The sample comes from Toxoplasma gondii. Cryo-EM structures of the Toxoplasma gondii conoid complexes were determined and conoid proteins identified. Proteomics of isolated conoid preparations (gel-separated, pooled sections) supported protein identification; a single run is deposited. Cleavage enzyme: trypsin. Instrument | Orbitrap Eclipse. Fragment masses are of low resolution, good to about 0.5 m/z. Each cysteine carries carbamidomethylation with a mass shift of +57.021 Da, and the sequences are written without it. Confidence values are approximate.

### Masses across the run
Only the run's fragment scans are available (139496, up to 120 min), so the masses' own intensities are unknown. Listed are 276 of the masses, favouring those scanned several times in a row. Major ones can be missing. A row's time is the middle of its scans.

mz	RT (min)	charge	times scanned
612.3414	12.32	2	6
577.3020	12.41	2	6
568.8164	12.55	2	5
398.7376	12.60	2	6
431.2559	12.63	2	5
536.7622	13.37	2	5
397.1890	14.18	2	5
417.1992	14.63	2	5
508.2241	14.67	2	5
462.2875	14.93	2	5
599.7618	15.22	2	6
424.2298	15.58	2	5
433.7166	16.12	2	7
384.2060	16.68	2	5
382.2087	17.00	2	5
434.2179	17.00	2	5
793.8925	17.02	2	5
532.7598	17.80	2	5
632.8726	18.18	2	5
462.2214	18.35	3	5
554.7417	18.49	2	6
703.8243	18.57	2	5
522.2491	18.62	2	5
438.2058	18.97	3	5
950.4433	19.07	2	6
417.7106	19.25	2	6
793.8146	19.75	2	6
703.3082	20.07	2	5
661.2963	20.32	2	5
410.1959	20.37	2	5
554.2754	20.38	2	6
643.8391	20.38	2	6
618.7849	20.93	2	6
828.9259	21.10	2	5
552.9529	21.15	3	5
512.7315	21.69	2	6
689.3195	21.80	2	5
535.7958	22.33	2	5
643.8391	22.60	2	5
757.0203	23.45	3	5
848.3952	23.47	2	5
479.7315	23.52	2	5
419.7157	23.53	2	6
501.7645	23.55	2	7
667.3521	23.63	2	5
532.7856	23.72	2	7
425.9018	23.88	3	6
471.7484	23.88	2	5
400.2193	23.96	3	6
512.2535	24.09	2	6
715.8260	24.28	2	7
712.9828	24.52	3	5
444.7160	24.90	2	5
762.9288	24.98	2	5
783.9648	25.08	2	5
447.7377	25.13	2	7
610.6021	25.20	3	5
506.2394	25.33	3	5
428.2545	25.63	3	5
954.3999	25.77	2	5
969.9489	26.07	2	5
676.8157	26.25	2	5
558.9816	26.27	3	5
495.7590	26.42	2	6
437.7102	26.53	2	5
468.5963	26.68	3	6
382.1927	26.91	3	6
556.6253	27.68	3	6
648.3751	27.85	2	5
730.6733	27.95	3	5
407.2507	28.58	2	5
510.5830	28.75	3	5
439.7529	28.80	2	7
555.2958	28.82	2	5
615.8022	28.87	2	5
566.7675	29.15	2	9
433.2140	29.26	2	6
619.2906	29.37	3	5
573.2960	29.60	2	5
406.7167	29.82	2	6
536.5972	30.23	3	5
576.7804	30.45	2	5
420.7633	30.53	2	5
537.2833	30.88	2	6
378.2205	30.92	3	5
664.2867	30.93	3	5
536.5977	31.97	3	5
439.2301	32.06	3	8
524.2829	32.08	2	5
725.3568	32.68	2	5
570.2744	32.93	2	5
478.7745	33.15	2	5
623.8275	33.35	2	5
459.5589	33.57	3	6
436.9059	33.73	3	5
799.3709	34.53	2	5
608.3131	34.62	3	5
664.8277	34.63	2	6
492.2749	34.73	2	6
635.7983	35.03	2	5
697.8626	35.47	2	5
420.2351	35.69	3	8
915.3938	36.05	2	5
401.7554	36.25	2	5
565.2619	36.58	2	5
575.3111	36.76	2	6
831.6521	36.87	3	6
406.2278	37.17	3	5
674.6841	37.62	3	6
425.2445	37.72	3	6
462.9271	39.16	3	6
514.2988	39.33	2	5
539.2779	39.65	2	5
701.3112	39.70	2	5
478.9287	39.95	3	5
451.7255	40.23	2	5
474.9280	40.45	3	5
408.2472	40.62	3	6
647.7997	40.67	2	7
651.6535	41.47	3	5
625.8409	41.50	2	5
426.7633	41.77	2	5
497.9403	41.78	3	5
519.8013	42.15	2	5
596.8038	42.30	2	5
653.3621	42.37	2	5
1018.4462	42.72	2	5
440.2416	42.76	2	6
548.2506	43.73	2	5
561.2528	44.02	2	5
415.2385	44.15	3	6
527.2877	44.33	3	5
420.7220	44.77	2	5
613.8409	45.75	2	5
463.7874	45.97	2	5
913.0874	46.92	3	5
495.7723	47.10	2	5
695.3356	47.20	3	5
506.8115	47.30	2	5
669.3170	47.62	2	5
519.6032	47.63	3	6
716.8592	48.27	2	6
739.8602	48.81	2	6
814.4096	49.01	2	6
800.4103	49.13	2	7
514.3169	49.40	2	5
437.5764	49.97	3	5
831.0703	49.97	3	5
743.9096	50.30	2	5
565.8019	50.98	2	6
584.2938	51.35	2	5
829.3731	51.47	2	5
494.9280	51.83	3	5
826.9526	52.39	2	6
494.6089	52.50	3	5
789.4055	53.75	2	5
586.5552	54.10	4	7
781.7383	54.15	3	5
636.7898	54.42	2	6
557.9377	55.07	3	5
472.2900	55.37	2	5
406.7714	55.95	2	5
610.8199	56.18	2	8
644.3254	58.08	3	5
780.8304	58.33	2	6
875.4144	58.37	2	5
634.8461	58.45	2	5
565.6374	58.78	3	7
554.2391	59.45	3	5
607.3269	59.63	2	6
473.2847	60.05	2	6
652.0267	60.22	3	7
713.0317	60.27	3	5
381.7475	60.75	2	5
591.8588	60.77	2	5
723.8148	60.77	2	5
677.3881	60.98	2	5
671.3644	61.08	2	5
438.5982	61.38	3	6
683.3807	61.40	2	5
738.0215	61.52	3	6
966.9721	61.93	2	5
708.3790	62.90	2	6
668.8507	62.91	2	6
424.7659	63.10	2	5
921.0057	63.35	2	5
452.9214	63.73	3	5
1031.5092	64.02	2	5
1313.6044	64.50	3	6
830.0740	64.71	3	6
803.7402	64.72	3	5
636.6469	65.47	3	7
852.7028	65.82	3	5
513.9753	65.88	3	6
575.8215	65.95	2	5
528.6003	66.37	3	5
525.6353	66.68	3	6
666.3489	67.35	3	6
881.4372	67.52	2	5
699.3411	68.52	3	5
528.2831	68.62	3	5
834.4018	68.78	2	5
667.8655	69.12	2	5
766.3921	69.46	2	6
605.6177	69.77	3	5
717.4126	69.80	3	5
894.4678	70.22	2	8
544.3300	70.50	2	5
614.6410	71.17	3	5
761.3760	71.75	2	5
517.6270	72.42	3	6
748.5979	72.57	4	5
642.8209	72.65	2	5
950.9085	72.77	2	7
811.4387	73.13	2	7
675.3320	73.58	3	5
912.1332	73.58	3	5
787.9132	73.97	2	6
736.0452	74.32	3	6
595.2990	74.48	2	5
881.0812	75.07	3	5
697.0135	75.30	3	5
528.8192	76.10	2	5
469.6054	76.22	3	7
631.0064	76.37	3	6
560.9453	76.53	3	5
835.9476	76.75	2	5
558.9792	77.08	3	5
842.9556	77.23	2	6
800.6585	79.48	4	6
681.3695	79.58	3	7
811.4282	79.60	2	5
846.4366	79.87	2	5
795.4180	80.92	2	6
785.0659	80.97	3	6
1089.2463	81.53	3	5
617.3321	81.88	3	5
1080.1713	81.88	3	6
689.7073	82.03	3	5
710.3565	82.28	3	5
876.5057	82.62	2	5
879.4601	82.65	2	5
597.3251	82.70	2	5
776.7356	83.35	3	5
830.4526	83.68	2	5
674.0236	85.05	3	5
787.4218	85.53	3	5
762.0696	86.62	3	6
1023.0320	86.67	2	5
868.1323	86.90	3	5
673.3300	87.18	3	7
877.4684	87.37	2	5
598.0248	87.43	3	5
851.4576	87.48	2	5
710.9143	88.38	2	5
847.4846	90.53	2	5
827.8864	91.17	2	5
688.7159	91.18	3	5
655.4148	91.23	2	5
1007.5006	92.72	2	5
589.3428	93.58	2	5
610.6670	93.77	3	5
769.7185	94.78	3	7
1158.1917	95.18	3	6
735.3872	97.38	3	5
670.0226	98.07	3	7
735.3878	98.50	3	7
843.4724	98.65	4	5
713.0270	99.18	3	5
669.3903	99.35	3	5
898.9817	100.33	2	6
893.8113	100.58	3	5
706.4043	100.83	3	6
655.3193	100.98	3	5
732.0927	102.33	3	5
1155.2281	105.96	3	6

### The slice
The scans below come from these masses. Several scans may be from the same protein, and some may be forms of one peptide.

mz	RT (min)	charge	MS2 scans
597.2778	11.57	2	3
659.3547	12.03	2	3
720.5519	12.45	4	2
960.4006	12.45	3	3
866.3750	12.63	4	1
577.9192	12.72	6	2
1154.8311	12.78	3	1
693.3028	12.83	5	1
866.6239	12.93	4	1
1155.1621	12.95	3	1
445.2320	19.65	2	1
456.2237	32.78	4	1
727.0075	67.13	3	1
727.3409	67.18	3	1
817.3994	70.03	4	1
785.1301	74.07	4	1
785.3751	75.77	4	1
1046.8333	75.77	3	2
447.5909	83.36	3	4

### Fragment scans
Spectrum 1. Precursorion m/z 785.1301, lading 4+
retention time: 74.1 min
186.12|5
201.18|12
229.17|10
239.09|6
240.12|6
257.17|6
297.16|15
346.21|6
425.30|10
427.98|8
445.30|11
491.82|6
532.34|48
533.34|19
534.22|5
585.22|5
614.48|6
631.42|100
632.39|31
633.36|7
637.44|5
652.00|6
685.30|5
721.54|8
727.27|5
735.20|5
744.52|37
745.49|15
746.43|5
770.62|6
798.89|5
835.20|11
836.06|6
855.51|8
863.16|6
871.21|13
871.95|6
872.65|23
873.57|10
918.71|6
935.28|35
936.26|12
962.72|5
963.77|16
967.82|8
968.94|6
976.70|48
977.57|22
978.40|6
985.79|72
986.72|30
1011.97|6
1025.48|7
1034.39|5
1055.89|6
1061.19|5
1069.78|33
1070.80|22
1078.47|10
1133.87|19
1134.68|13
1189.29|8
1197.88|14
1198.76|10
Putative peptide: DLTTAETFHWEHAEAETPAQQIVSVNGR 99%
Source protein: Cytochrome C oxidase subunit IIa, putative (TGME49_226590, S8EUP1)
Ions assigned:
mz,ion
201.18,a2+
229.17,b2+
346.21,y3+
445.30,y4+
532.34,y5+
533.34,y5+ 13C
631.42,y6+
632.39,y6+ 13C
744.52,y7+
745.49,y7+ 13C
835.20,b14++
855.51,y8-NH3+
872.65,y8+
873.57,y8+ 13C
935.28,b16++
976.70,b17-H2O++
985.79,b17++
1069.78,b19++
1133.87,b20++
1197.88,b21++

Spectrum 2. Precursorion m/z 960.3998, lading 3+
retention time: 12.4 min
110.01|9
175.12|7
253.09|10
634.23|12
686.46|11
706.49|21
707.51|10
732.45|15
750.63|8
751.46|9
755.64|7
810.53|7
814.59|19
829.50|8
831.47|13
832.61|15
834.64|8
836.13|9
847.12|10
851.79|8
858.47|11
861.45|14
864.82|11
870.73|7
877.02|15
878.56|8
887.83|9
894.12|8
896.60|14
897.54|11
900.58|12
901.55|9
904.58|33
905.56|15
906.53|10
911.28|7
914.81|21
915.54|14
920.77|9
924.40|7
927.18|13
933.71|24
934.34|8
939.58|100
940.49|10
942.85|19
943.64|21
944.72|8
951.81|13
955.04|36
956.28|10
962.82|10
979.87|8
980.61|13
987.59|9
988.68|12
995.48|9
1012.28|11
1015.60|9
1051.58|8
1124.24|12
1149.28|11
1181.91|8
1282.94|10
Putative peptide: HDEHDSHHGTNNFYHM[+15.9949]PSHHSPSR 90%
Source protein: Cytochrome C oxidase subunit IIa, putative (TGME49_226590, S8EUP1)
Ions assigned:
mz,ion
110.01,immonium H
175.12,y1+
253.09,b2+
634.23,b5+
858.47,b7+
904.58,y8+
905.56,y8+ 13C
942.85,y16++
988.68,b16++
995.48,b8+
1051.58,y9+
1149.28,b19++

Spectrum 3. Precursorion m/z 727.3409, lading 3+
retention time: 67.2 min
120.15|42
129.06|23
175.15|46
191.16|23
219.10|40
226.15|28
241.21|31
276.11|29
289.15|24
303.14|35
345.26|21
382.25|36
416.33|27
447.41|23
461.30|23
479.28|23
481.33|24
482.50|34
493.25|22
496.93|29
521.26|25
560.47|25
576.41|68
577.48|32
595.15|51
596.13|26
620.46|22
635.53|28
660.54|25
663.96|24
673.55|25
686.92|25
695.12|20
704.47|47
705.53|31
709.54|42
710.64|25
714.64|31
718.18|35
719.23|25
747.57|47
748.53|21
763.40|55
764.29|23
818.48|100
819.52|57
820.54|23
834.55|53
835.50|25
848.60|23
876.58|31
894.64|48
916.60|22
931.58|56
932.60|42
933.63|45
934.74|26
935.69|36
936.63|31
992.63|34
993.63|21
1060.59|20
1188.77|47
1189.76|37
Putative peptide: AFGACQQLNEELNQCIQR at M+1 99%
Source protein: CHCH domain-containing protein (TGRH88_025180, A0A7J6K8G0)
Ions assigned:
mz,ion
120.15,immonium F
175.15,y1+
191.16,a2+
219.10,b2+
276.11,b3+
303.14,y2+
416.33,y3+
479.28,a5+
560.47,b10++
576.41,y4+
577.48,y4+ 13C
595.15,y9++
704.47,y5+
763.40,b7+
764.29,b7+ 13C
818.48,y6+
819.52,y6+ 13C
876.58,b8+
931.58,y7+
932.60,y7+ 13C
1060.59,y8+

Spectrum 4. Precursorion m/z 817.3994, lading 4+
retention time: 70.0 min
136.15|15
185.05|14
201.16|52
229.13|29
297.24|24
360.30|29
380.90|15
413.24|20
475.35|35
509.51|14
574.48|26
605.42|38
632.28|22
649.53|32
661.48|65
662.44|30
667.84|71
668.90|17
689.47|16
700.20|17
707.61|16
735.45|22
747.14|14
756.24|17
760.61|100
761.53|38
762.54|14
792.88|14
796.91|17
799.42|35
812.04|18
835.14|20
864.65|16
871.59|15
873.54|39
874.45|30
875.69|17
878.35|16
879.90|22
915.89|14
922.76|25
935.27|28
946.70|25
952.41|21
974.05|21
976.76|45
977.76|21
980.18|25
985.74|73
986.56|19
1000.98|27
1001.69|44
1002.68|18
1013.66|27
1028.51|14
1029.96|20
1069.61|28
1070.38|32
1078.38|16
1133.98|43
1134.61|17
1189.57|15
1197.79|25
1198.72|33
Compared with scan 1, this peptide measures about 129.08 Da heavier. Shared peaks include scan 1's b2+, b14++, b16++, b17++, b19++, b20++ and b21++. Shifted by that mass: scan 1's y3+ to 475.35 (y4+ here), y4+ to 574.48 (y5+ here), y5+ to 661.48 (y6+ here), y6+ to 760.61 (y7+ here), y7+ to 873.54 (y8+ here).
Putative peptide: DLTTAETFHWEHAEAETPAQQIVSVN[+0.9840]GRK 95%
Source protein: Cytochrome C oxidase subunit IIa, putative (TGME49_226590, S8EUP1)
Ions assigned:
mz,ion
201.16,a2+
229.13,b2+
360.30,y3+
380.90,y7++
413.24,b4-H2O+
475.35,y4+
574.48,y5+
649.53,y12++
661.48,y6+
662.44,y6+ 13C
700.20,y13++
760.61,y7+
761.53,y7+ 13C
796.91,y21+++
835.14,b14++
864.65,y16++
873.54,y8+
922.76,y24+++
935.27,b16++
976.76,b17-H2O++
980.18,y26+++
985.74,b17++
1001.69,y9+
1002.68,y9+ 13C
1013.66,y27+++
1069.61,b19++
1133.98,b20++
1197.79,b21++

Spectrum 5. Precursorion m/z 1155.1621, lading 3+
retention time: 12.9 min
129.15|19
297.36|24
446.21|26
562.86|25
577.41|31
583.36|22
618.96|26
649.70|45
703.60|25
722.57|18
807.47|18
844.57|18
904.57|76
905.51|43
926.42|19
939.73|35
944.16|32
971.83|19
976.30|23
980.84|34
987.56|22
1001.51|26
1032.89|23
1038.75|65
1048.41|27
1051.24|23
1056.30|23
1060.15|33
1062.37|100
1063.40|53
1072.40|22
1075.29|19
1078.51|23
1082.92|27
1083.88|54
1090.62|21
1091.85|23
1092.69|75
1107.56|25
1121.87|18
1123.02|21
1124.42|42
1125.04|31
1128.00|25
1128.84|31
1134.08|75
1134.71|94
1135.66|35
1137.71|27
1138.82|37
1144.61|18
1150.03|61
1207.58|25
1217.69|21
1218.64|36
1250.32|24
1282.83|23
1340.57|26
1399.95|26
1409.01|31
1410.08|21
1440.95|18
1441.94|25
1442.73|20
Putative peptide: TDAPAKHDEHDSHHGTN[+0.9840]NFYHM[+15.9949]PSHHSPSR 35%; else TDAPAKHDEHDSHHGTNN[+0.9840]FYHM[+15.9949]PSHHSPSR 10%
Source protein: Cytochrome C oxidase subunit IIa, putative (TGME49_226590, S8EUP1), if the peptide is right
Ions assigned (best match):
mz,ion
446.21,y4+
583.36,y5+
807.47,y7+
904.57,y8+
905.51,y8+ 13C
926.42,b17++
1048.41,b19-NH3++ or b19-H2O++
1051.24,y9+
1121.87,y29+++
1124.42,y19++
1138.82,b20++
1217.69,b11+
1250.32,y21++
1440.95,y24++ or b25++

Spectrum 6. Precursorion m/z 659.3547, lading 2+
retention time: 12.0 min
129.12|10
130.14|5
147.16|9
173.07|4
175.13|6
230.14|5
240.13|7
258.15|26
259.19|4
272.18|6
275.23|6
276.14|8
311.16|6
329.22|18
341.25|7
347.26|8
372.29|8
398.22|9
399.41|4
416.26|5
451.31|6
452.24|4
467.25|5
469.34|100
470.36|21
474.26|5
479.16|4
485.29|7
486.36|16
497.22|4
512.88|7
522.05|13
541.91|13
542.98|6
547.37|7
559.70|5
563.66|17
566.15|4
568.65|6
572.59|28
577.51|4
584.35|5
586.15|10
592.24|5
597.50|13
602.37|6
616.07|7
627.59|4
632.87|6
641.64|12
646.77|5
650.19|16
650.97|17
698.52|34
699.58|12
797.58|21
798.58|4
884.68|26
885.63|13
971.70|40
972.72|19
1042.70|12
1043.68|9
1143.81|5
Putative peptide: SSTASSVTKPPQK 99%
Source protein: Cytochrome C oxidase subunit IIa, putative (TGME49_226590, S8EUP1)
Ions assigned:
mz,ion
129.12,y1-H2O+
147.16,y1+ or a2+
175.13,b2+
258.15,b3-H2O+ or y2-NH3+
275.23,y2+
276.14,b3+
329.22,b4-H2O+
347.26,b4+
372.29,y3+
416.26,b5-H2O+
451.31,y4-H2O+
469.34,y4+
470.36,y4+ 13C
486.36,y9++
522.05,y10++
572.59,y11++
597.50,y5+
602.37,b7-H2O+
616.07,y12++
698.52,y6+
699.58,y6+ 13C
797.58,y7+
798.58,y7+ 13C
884.68,y8+
885.63,y8+ 13C
971.70,y9+
972.72,y9+ 13C
1042.70,y10+
1043.68,b11+
1143.81,y11+

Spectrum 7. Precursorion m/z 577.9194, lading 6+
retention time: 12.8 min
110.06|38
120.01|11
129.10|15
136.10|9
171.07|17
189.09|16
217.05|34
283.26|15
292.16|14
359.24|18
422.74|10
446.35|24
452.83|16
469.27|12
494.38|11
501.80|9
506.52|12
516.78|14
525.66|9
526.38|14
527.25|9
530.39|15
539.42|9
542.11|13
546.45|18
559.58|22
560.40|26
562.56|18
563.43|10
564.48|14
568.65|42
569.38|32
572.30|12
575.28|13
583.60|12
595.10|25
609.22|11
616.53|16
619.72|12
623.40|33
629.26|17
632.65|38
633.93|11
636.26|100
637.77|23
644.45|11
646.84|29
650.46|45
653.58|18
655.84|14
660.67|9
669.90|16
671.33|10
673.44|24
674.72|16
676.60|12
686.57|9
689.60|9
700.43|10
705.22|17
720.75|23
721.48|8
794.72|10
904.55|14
Putative peptide: TDAPAKHDEHDSHHGTNNFYHM[+15.9949]PSHHSPSR 99%
Source protein: Cytochrome C oxidase subunit IIa, putative (TGME49_226590, S8EUP1)
Ions assigned:
mz,ion
110.06,immonium H
120.01,immonium F
136.10,immonium Y
189.09,a2+
217.05,b2+
359.24,y3+
446.35,y4+
575.28,precursor-H2O^6
676.60,y11++
721.48,b7+ or b13++
904.55,y8+

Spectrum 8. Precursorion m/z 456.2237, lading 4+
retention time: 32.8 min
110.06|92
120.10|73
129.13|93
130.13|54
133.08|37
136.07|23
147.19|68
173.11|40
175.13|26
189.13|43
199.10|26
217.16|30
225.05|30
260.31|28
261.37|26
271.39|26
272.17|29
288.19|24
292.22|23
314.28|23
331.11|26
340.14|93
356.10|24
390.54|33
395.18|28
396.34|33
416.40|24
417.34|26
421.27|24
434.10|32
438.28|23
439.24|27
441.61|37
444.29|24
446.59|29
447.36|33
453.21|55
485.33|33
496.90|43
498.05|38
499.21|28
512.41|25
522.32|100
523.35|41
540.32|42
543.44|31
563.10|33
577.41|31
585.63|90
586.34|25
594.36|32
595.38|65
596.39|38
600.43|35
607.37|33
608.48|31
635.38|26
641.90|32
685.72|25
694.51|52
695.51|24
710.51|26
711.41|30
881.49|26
Putative peptide: HSDLSLCQHHFEALK 99%
Source protein: CHCH domain-containing protein (TGRH88_025180, A0A7J6K8G0)
Ions assigned:
mz,ion
110.06,immonium H
120.10,immonium F
129.13,y1-H2O+
147.19,y1+
225.05,b2+
260.31,y2+
314.28,y3-NH3+
331.11,y3+
340.14,b3+
441.61,y7++
453.21,b4+
540.32,b5+
585.63,y9++
607.37,y5+
635.38,b6-H2O+
641.90,y10++
685.72,y11++
881.49,y7+

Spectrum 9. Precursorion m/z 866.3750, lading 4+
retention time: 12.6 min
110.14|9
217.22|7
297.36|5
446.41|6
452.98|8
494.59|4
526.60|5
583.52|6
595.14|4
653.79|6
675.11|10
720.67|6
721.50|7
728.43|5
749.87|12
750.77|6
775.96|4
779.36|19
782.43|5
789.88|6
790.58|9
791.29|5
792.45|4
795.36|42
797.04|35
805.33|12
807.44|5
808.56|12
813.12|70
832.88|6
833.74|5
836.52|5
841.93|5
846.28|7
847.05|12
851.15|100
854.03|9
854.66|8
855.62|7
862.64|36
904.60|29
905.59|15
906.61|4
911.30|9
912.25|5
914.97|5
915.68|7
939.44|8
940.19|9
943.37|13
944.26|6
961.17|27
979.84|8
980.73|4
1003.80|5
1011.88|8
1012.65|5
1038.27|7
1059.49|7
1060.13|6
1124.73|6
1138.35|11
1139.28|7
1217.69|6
The same neutral mass as scan 7, in a different charge state and at about the same time. Shared peaks include scan 7's b2+, y4+ and y8+.
Putative peptide: TDAPAKHDEHDSHHGTNNFYHM[+15.9949]PSHHSPSR 99%
Source protein: Cytochrome C oxidase subunit IIa, putative (TGME49_226590, S8EUP1)
Ions assigned:
mz,ion
110.14,immonium H
217.22,b2+
446.41,y4+
452.98,y8++
675.11,y17+++
749.87,y12++
789.88,b14++
807.44,y7+
836.52,b8+
854.03,b22+++
904.60,y8+
905.59,y8+ 13C
943.37,y16++
1011.88,y17++
1138.35,b20++
1217.69,b11+

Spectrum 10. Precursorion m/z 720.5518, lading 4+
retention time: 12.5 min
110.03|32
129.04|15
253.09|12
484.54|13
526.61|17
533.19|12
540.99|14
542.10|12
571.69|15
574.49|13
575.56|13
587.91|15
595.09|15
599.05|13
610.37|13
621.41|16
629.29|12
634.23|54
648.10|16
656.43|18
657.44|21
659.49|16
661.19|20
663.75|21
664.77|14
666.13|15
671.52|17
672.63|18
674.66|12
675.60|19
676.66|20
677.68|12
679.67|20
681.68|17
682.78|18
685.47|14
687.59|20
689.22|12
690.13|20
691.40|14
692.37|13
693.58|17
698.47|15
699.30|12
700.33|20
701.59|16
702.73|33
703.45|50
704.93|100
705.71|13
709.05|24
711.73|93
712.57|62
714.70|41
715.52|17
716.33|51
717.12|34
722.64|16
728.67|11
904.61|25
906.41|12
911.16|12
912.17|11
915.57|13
Same neutral mass as scan 2, in a different charge state and at about the same time. The peaks in common include scan 2's b2+, b5+ and y8+.
Putative peptide: HDEHDSHHGTNNFYHM[+15.9949]PSHHSPSR 90%
Source protein: Cytochrome C oxidase subunit IIa, putative (TGME49_226590, S8EUP1)
Ions assigned:
mz,ion
110.03,immonium H
253.09,b2+
634.23,b5+
691.40,b12++
716.33,precursor-H2O++++
904.61,y8+

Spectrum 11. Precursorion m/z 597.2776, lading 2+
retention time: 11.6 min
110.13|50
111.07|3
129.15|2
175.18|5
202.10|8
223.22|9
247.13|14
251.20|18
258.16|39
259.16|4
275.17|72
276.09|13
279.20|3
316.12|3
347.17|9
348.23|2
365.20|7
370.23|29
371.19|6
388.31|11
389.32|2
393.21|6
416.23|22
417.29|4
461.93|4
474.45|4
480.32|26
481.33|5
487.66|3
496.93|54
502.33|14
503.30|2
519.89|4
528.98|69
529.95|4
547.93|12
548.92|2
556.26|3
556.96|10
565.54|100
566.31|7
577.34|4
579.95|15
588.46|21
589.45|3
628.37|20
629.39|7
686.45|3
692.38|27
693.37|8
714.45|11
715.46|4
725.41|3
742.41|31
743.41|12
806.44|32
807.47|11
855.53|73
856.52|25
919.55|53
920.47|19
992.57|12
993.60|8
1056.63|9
Putative peptide: HHLNPDGTM[+15.9949]R 99%
Source protein: Cytochrome C oxidase subunit IIa, putative (TGME49_226590, S8EUP1)
Ions assigned:
mz,ion
175.18,y1+
247.13,a2+
275.17,b2+
370.23,b3-H2O+
371.19,b3-H2O+ 13C
388.31,b3+
389.32,b3+ 13C
474.45,a4+
480.32,y4+
481.33,y4+ 13C
502.33,b4+
503.30,b4+ 13C
528.98,y9++
577.34,y5-H2O+
588.46,precursor-H2O++
686.45,a6+
692.38,y6+
693.37,y6+ 13C
714.45,b6+
715.46,b6+ 13C
806.44,y7+
807.47,y7+ 13C
919.55,y8+
920.47,y8+ 13C
1056.63,y9+

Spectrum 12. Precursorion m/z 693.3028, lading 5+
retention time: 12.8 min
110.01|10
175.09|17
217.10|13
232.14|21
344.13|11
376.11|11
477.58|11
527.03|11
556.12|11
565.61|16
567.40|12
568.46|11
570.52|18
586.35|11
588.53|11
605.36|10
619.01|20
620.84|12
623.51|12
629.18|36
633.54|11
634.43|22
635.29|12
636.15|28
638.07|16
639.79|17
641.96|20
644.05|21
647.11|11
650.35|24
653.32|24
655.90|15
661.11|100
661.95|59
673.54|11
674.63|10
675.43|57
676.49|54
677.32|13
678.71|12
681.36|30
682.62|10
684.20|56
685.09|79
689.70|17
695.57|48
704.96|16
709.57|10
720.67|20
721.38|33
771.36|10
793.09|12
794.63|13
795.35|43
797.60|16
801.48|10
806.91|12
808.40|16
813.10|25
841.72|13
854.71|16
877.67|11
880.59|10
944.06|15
Putative peptide: TDAPAKHDEHDSHHGTNNFYHM[+15.9949]PSHHSPSR 90%
Source protein: Cytochrome C oxidase subunit IIa, putative (TGME49_226590, S8EUP1)
Ions assigned:
mz,ion
110.01,immonium H
175.09,y1+
217.10,b2+
629.18,y16+++
721.38,b7+

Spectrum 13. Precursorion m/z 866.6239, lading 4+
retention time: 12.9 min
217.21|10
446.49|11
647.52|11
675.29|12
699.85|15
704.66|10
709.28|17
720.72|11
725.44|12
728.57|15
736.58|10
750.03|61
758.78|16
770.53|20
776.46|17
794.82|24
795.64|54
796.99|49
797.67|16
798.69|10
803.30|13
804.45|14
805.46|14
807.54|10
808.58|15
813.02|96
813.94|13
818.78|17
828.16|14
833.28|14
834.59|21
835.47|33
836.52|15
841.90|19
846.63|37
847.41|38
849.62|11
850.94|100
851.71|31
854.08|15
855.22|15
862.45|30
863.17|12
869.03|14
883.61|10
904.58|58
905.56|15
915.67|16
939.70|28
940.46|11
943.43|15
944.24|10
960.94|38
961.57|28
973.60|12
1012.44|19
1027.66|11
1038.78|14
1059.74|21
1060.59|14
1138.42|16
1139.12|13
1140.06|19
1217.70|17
Against scan 9, this peptide measures about 1.00 Da heavier. Shared peaks include that scan's b2+, b11+, b20++, y8+, y16++ and y17+++.
Putative peptide: TDAPAKHDEHDSHHGTNN[+0.9840]FYHM[+15.9949]PSHHSPSR 70%; else TDAPAKHDEHDSHHGTN[+0.9840]NFYHM[+15.9949]PSHHSPSR 20%
Source protein: Cytochrome C oxidase subunit IIa, putative (TGME49_226590, S8EUP1)
Ions assigned (best match):
mz,ion
217.21,b2+
675.29,y17+++
750.03,y19+++ or y12++
807.54,y7+ or y13++
862.45,precursor-H2O++++
869.03,b16++
904.58,y8+
905.56,y8+ 13C
943.43,y16++
960.94,y24+++
1059.74,y27+++
1138.42,b20++
1217.70,b11+

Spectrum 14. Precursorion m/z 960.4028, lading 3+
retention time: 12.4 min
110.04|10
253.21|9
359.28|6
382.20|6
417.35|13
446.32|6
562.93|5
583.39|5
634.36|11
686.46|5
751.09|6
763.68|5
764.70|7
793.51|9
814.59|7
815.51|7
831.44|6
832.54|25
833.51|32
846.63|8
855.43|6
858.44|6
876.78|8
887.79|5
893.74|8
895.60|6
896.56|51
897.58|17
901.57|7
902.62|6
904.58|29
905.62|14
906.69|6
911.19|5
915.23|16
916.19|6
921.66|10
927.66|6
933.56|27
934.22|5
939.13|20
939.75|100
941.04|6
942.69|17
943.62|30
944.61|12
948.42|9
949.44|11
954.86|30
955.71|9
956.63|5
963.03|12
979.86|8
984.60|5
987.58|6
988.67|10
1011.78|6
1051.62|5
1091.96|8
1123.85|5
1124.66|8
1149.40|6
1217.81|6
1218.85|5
Same neutral mass as scan 10, at another charge and at about the same time. The peaks in common include scan 10's b2+, b5+ and y8+.
Putative peptide: HDEHDSHHGTNNFYHM[+15.9949]PSHHSPSR 99%
Source protein: Cytochrome C oxidase subunit IIa, putative (TGME49_226590, S8EUP1)
Ions assigned:
mz,ion
110.04,immonium H
253.21,b2+
359.28,y3+
382.20,b3+
446.32,y4+
583.39,y5+
634.36,b5+
833.51,y21+++
846.63,b14++
858.44,b7+
876.78,y22+++
896.56,b23-H2O+++
904.58,y8+
905.62,y8+ 13C
954.86,precursor-H2O+++
988.67,b16++
1011.78,y17++
1051.62,y9+
1123.85,y19++
1149.40,b19++
1217.81,b20++

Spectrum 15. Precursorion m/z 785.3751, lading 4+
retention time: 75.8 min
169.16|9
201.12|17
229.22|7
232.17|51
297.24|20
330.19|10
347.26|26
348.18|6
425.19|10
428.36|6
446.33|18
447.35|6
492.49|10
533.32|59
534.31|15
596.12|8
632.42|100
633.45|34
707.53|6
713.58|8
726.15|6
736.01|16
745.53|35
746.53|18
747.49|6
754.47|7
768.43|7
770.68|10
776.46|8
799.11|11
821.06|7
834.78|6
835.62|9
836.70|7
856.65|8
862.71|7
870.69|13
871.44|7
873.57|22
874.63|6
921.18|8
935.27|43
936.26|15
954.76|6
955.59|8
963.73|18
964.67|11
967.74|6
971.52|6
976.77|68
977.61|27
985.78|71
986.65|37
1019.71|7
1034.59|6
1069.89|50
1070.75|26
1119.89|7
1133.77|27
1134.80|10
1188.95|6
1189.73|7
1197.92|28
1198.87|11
Relative to scan 1, the neutral mass is about 0.98 Da heavier. Shared peaks include scan 1's b2+, b16++, b17++, b19++, b20++ and b21++.
Putative peptide: DLTTAETFHWEHAEAETPAQQIVSVN[+0.9840]GR 99%
Source protein: Cytochrome C oxidase subunit IIa, putative (TGME49_226590, S8EUP1)
Ions assigned:
mz,ion
201.12,a2+
229.22,b2+
232.17,y2+
330.19,b3+ or y3-NH3+
347.26,y3+
446.33,y4+
447.35,y4+ 13C
533.32,y5+
534.31,y5+ 13C
632.42,y6+
633.45,y6+ 13C
736.01,y14++
745.53,y7+
746.53,y7+ 13C
770.68,b13++
799.11,b21+++
870.69,b15++
873.57,y8+
874.63,y8+ 13C
935.27,b16++
976.77,b17-H2O++
985.78,b17++
1069.89,b19++
1133.77,b20++
1197.92,b21++

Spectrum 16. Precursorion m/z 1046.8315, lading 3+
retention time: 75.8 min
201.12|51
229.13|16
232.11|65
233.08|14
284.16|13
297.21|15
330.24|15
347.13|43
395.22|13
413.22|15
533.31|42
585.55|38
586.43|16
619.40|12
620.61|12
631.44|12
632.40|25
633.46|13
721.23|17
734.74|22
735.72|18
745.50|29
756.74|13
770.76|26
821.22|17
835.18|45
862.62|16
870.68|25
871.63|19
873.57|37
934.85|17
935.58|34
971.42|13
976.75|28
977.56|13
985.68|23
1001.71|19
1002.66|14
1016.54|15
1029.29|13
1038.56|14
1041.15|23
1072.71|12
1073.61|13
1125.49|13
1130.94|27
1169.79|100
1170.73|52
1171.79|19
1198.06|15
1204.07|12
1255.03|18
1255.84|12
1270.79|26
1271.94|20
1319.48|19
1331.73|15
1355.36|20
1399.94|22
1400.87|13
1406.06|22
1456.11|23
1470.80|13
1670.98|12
The same neutral mass as scan 15, at another charge and at about the same time. Recurring here: scan 15's b16++, b17++, y2+, y3+, y5+, y6+, y7+ and y8+.
Putative peptide: DLTTAETFHWEHAEAETPAQQIVSVN[+0.9840]GR 98%
Source protein: Cytochrome C oxidase subunit IIa, putative (TGME49_226590, S8EUP1)
Ions assigned:
mz,ion
201.12,a2+
229.13,b2+
232.11,y2+
330.24,b3+
347.13,y3+
413.22,b4-H2O+
533.31,y5+
585.55,y11++
631.44,b6+
632.40,y6+
633.46,y6+ 13C
745.50,y7+
770.76,b13++
835.18,b14++
870.68,b15++
873.57,y8+
934.85,b16++
985.68,b17++
1001.71,y9+
1002.66,y9+ 13C
1016.54,b9+
1041.15,precursor-H2O+++
1072.71,y10+
1130.94,y20++
1169.79,y11+
1170.73,y11+ 13C
1204.07,y21++
1255.03,y22++
1270.79,y12+
1271.94,y12+ 13C
1319.48,y23++
1331.73,b11+
1456.11,y26++
1470.80,y14+
1670.98,y16+

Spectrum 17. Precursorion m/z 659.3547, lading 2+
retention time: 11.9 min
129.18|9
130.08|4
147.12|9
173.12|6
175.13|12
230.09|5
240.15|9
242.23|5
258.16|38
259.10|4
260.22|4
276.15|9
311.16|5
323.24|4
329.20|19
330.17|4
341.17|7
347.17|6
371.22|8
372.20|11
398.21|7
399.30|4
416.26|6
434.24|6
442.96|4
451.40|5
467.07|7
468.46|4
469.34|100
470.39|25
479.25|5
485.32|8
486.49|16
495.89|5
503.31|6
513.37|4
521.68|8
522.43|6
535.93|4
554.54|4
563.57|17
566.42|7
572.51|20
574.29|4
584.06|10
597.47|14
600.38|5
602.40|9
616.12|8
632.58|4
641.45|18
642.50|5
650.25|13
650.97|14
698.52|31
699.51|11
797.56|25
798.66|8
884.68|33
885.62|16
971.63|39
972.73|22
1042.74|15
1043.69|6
Same precursor as scan 6 and at about the same time. Shared peaks include scan 6's y5+, y6+, y7+, y8+, y9+, y9++, y10+ and y11++.
Putative peptide: SSTASSVTKPPQK 99%
Source protein: Cytochrome C oxidase subunit IIa, putative (TGME49_226590, S8EUP1)
Ions assigned:
mz,ion
129.18,y1-H2O+
147.12,a2+ or y1+
175.13,b2+
258.16,b3-H2O+
276.15,b3+
329.20,b4-H2O+
347.17,b4+
372.20,y3+
416.26,b5-H2O+
434.24,b5+
442.96,y8++
451.40,y4-H2O+
469.34,y4+
470.39,y4+ 13C
486.49,y9++
503.31,b6-H2O+
563.57,y11-H2O++
572.51,y11++
597.47,y5+
602.40,b7-H2O+
650.25,precursor-H2O++
698.52,y6+
699.51,y6+ 13C
797.56,y7+
798.66,y7+ 13C
884.68,y8+
885.62,y8+ 13C
971.63,y9+
972.73,y9+ 13C
1042.74,y10+

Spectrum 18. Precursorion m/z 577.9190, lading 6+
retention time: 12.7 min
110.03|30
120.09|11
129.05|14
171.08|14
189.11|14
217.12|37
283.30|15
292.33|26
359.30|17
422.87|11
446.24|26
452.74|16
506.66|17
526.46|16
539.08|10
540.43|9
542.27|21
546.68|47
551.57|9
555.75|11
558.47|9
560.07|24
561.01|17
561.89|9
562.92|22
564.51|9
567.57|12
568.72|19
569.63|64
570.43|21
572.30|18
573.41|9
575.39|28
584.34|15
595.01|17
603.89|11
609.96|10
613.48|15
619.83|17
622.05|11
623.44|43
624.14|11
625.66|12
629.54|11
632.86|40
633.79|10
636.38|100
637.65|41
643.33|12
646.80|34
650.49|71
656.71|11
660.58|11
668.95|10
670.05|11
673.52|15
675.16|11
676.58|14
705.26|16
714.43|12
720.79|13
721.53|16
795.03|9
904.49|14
Same neutral mass as scan 9, in a different charge state and at about the same time. The peaks in common include that scan's b2+, y4+ and y8+.
Putative peptide: TDAPAKHDEHDSHHGTNNFYHM[+15.9949]PSHHSPSR 90%
Source protein: Cytochrome C oxidase subunit IIa, putative (TGME49_226590, S8EUP1)
Ions assigned:
mz,ion
110.03,immonium H
120.09,immonium F
189.11,a2+
217.12,b2+
359.30,y3+
446.24,y4+
526.46,y9++
584.34,b6+
595.01,y10++
676.58,y11++
721.53,b7+ or b13++
904.49,y8+

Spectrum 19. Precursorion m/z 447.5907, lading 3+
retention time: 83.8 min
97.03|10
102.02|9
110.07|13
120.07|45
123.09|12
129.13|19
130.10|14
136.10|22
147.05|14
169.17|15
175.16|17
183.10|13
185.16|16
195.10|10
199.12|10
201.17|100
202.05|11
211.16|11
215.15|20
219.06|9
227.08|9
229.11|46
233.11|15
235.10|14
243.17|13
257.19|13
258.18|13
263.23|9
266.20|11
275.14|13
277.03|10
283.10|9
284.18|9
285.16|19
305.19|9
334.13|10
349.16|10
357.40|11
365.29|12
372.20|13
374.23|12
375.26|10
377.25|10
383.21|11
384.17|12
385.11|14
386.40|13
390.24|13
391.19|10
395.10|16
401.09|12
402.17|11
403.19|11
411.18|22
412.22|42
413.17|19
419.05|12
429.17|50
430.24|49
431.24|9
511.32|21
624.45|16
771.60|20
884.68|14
Putative peptide: DLVELFLVHQK 99%
Source protein: Cytochrome C oxidase subunit IIa, putative (TGME49_226590, S8EUP1)
Ions assigned:
mz,ion
110.07,immonium H
120.07,immonium F
129.13,y1-H2O+
147.05,y1+
201.17,a2+
211.16,b2-H2O+
229.11,b2+
257.19,y2-H2O+
275.14,y2+
386.40,y6++
412.22,y3+
511.32,y4+
624.45,y5+

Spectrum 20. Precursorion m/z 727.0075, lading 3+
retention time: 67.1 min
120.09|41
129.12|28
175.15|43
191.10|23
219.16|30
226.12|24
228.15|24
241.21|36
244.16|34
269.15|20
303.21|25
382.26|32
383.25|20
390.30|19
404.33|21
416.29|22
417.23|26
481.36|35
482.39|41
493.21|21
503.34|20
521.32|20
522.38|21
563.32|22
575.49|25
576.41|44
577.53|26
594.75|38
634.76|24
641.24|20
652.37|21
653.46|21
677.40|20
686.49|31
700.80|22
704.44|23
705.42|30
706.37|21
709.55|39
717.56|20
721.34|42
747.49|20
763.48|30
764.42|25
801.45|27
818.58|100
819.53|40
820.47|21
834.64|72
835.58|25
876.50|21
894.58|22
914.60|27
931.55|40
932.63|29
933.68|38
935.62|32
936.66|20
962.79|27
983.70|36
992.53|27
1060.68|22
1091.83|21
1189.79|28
Putative peptide: AFGACQQLNEELNQCIQR 99%
Source protein: CHCH domain-containing protein (TGRH88_025180, A0A7J6K8G0)
Ions assigned:
mz,ion
120.09,immonium F
175.15,y1+
191.10,a2+
219.16,b2+
303.21,y2+
416.29,y3+
576.41,y4+
652.37,y10++
686.49,y5-H2O+
704.44,y5+
721.34,precursor-H2O+++
763.48,b7+
801.45,y6-NH3+
818.58,y6+
819.53,y6+ 13C
876.50,b8+
914.60,y7-NH3+
931.55,y7+
932.63,y7+ 13C
1060.68,y8+
1189.79,y9+

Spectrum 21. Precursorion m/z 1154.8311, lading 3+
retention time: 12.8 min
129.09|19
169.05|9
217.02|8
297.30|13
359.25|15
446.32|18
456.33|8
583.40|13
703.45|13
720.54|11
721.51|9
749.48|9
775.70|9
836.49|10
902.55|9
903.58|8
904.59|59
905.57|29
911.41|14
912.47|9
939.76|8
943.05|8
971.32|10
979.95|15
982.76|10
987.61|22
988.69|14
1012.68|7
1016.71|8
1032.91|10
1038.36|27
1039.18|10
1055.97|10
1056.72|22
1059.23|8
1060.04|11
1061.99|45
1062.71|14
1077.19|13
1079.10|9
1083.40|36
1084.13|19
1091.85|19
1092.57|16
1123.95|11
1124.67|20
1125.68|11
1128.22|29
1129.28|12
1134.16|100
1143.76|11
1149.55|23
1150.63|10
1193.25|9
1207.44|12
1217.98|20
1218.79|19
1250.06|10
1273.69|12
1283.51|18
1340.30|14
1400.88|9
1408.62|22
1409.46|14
The same neutral mass as scan 9, at another charge and at about the same time. Shared peaks include scan 9's b2+, b8+, y4+, y8+ and y16++.
Putative peptide: TDAPAKHDEHDSHHGTNNFYHM[+15.9949]PSHHSPSR 90%
Source protein: Cytochrome C oxidase subunit IIa, putative (TGME49_226590, S8EUP1)
Ions assigned:
mz,ion
217.02,b2+
359.25,y3+
446.32,y4+
456.33,b5+
583.40,y5+
703.45,b7-H2O+ or y6-NH3+
720.54,y6+
836.49,b8+
904.59,y8+
905.57,y8+ 13C
943.05,y16++
1056.72,b19++
1061.99,b28-H2O+++
1123.95,y19++

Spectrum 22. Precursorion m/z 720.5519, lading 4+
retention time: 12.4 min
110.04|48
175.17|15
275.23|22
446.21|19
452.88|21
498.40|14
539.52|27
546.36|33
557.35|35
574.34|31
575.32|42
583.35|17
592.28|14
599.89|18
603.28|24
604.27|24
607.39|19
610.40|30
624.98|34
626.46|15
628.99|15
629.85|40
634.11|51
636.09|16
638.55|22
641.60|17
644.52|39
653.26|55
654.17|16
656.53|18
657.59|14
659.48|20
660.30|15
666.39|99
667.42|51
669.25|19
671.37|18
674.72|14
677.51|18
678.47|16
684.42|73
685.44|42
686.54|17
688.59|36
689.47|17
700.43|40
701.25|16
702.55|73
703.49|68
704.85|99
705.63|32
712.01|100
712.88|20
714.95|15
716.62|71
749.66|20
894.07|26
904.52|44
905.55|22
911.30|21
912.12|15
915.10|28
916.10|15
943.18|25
The same neutral mass as scan 2, in a different charge state and at about the same time. Shared peaks include that scan's y1+, y8+ and y16++.
Putative peptide: HDEHDSHHGTNNFYHM[+15.9949]PSHHSPSR 90%
Source protein: Cytochrome C oxidase subunit IIa, putative (TGME49_226590, S8EUP1)
Ions assigned:
mz,ion
110.04,immonium H
175.17,y1+
446.21,y4+
452.88,y8++
498.40,b8++
583.35,y5+
634.11,b5+ or b11++
659.48,b16+++
749.66,y19+++ or y12++
904.52,y8+
905.55,y8+ 13C
943.18,y16++

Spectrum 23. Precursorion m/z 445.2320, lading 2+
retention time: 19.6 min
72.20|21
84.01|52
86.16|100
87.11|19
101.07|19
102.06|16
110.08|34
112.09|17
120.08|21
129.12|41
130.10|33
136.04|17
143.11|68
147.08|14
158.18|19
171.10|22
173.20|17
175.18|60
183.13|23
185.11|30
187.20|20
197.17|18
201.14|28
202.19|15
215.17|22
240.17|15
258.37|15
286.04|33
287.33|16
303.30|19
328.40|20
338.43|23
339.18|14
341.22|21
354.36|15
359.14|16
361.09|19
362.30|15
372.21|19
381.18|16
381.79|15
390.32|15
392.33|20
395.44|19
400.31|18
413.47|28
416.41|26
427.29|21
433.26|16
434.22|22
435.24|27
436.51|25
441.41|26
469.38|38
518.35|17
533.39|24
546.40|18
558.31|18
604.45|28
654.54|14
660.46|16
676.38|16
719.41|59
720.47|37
Putative peptide: AVDAVMGAR 99%
Source protein: CHCH domain-containing protein (TGRH88_025180, A0A7J6K8G0)
Ions assigned:
mz,ion
72.20,immonium V
143.11,a2+
158.18,y1-NH3+
171.10,b2+
175.18,y1+
303.30,y3+
434.22,y4+
436.51,precursor-H2O++
533.39,y5+
604.45,y6+
719.41,y7+

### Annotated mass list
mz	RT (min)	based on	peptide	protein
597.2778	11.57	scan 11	HHLNPDGTM[+15.9949]R	Cytochrome C oxidase subunit IIa, putative (S8EUP1)
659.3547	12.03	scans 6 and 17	SSTASSVTKPPQK	Cytochrome C oxidase subunit IIa, putative (S8EUP1)
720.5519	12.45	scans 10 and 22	HDEHDSHHGTNNFYHM[+15.9949]PSHHSPSR	Cytochrome C oxidase subunit IIa, putative (S8EUP1)
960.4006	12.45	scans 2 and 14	HDEHDSHHGTNNFYHM[+15.9949]PSHHSPSR	Cytochrome C oxidase subunit IIa, putative (S8EUP1)
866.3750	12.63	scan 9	TDAPAKHDEHDSHHGTNNFYHM[+15.9949]PSHHSPSR	Cytochrome C oxidase subunit IIa, putative (S8EUP1)
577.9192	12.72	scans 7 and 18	TDAPAKHDEHDSHHGTNNFYHM[+15.9949]PSHHSPSR	Cytochrome C oxidase subunit IIa, putative (S8EUP1)
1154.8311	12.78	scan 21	TDAPAKHDEHDSHHGTNNFYHM[+15.9949]PSHHSPSR	Cytochrome C oxidase subunit IIa, putative (S8EUP1)
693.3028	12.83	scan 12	TDAPAKHDEHDSHHGTNNFYHM[+15.9949]PSHHSPSR	Cytochrome C oxidase subunit IIa, putative (S8EUP1)
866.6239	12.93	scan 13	TDAPAKHDEHDSHHGTNN[+0.9840]FYHM[+15.9949]PSHHSPSR (site uncertain)	Cytochrome C oxidase subunit IIa, putative (S8EUP1)
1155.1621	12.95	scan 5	TDAPAKHDEHDSHHGTN[+0.9840]NFYHM[+15.9949]PSHHSPSR (only a guess)	Cytochrome C oxidase subunit IIa, putative (S8EUP1), if the peptide is right
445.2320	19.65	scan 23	AVDAVMGAR	CHCH domain-containing protein (A0A7J6K8G0)
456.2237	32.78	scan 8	HSDLSLCQHHFEALK	CHCH domain-containing protein (A0A7J6K8G0)
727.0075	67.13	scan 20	AFGACQQLNEELNQCIQR	CHCH domain-containing protein (A0A7J6K8G0)
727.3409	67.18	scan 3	AFGACQQLNEELNQCIQR at M+1	CHCH domain-containing protein (A0A7J6K8G0)
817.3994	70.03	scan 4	DLTTAETFHWEHAEAETPAQQIVSVN[+0.9840]GRK	Cytochrome C oxidase subunit IIa, putative (S8EUP1)
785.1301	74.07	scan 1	DLTTAETFHWEHAEAETPAQQIVSVNGR	Cytochrome C oxidase subunit IIa, putative (S8EUP1)
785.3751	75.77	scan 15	DLTTAETFHWEHAEAETPAQQIVSVN[+0.9840]GR	Cytochrome C oxidase subunit IIa, putative (S8EUP1)
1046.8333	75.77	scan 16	DLTTAETFHWEHAEAETPAQQIVSVN[+0.9840]GR	Cytochrome C oxidase subunit IIa, putative (S8EUP1)
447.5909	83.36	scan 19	DLVELFLVHQK	Cytochrome C oxidase subunit IIa, putative (S8EUP1)

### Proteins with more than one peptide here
- Scans 1, 2, 4, 6, 7, 9, 10, 11, 12, 13, 14, 15, 16, 17, 18, 19, 21 and 22: 7 peptides of Cytochrome C oxidase subunit IIa, putative (TGME49_226590, S8EUP1). These scans cover residues 120-201 and 210-220 of its 299 residues. Scan 5 may belong here too.
- Scans 3, 8, 20 and 23: 3 peptides of CHCH domain-containing protein (TGRH88_025180, A0A7J6K8G0). These scans cover residues 70-78 and 107-139 of its 149 residues.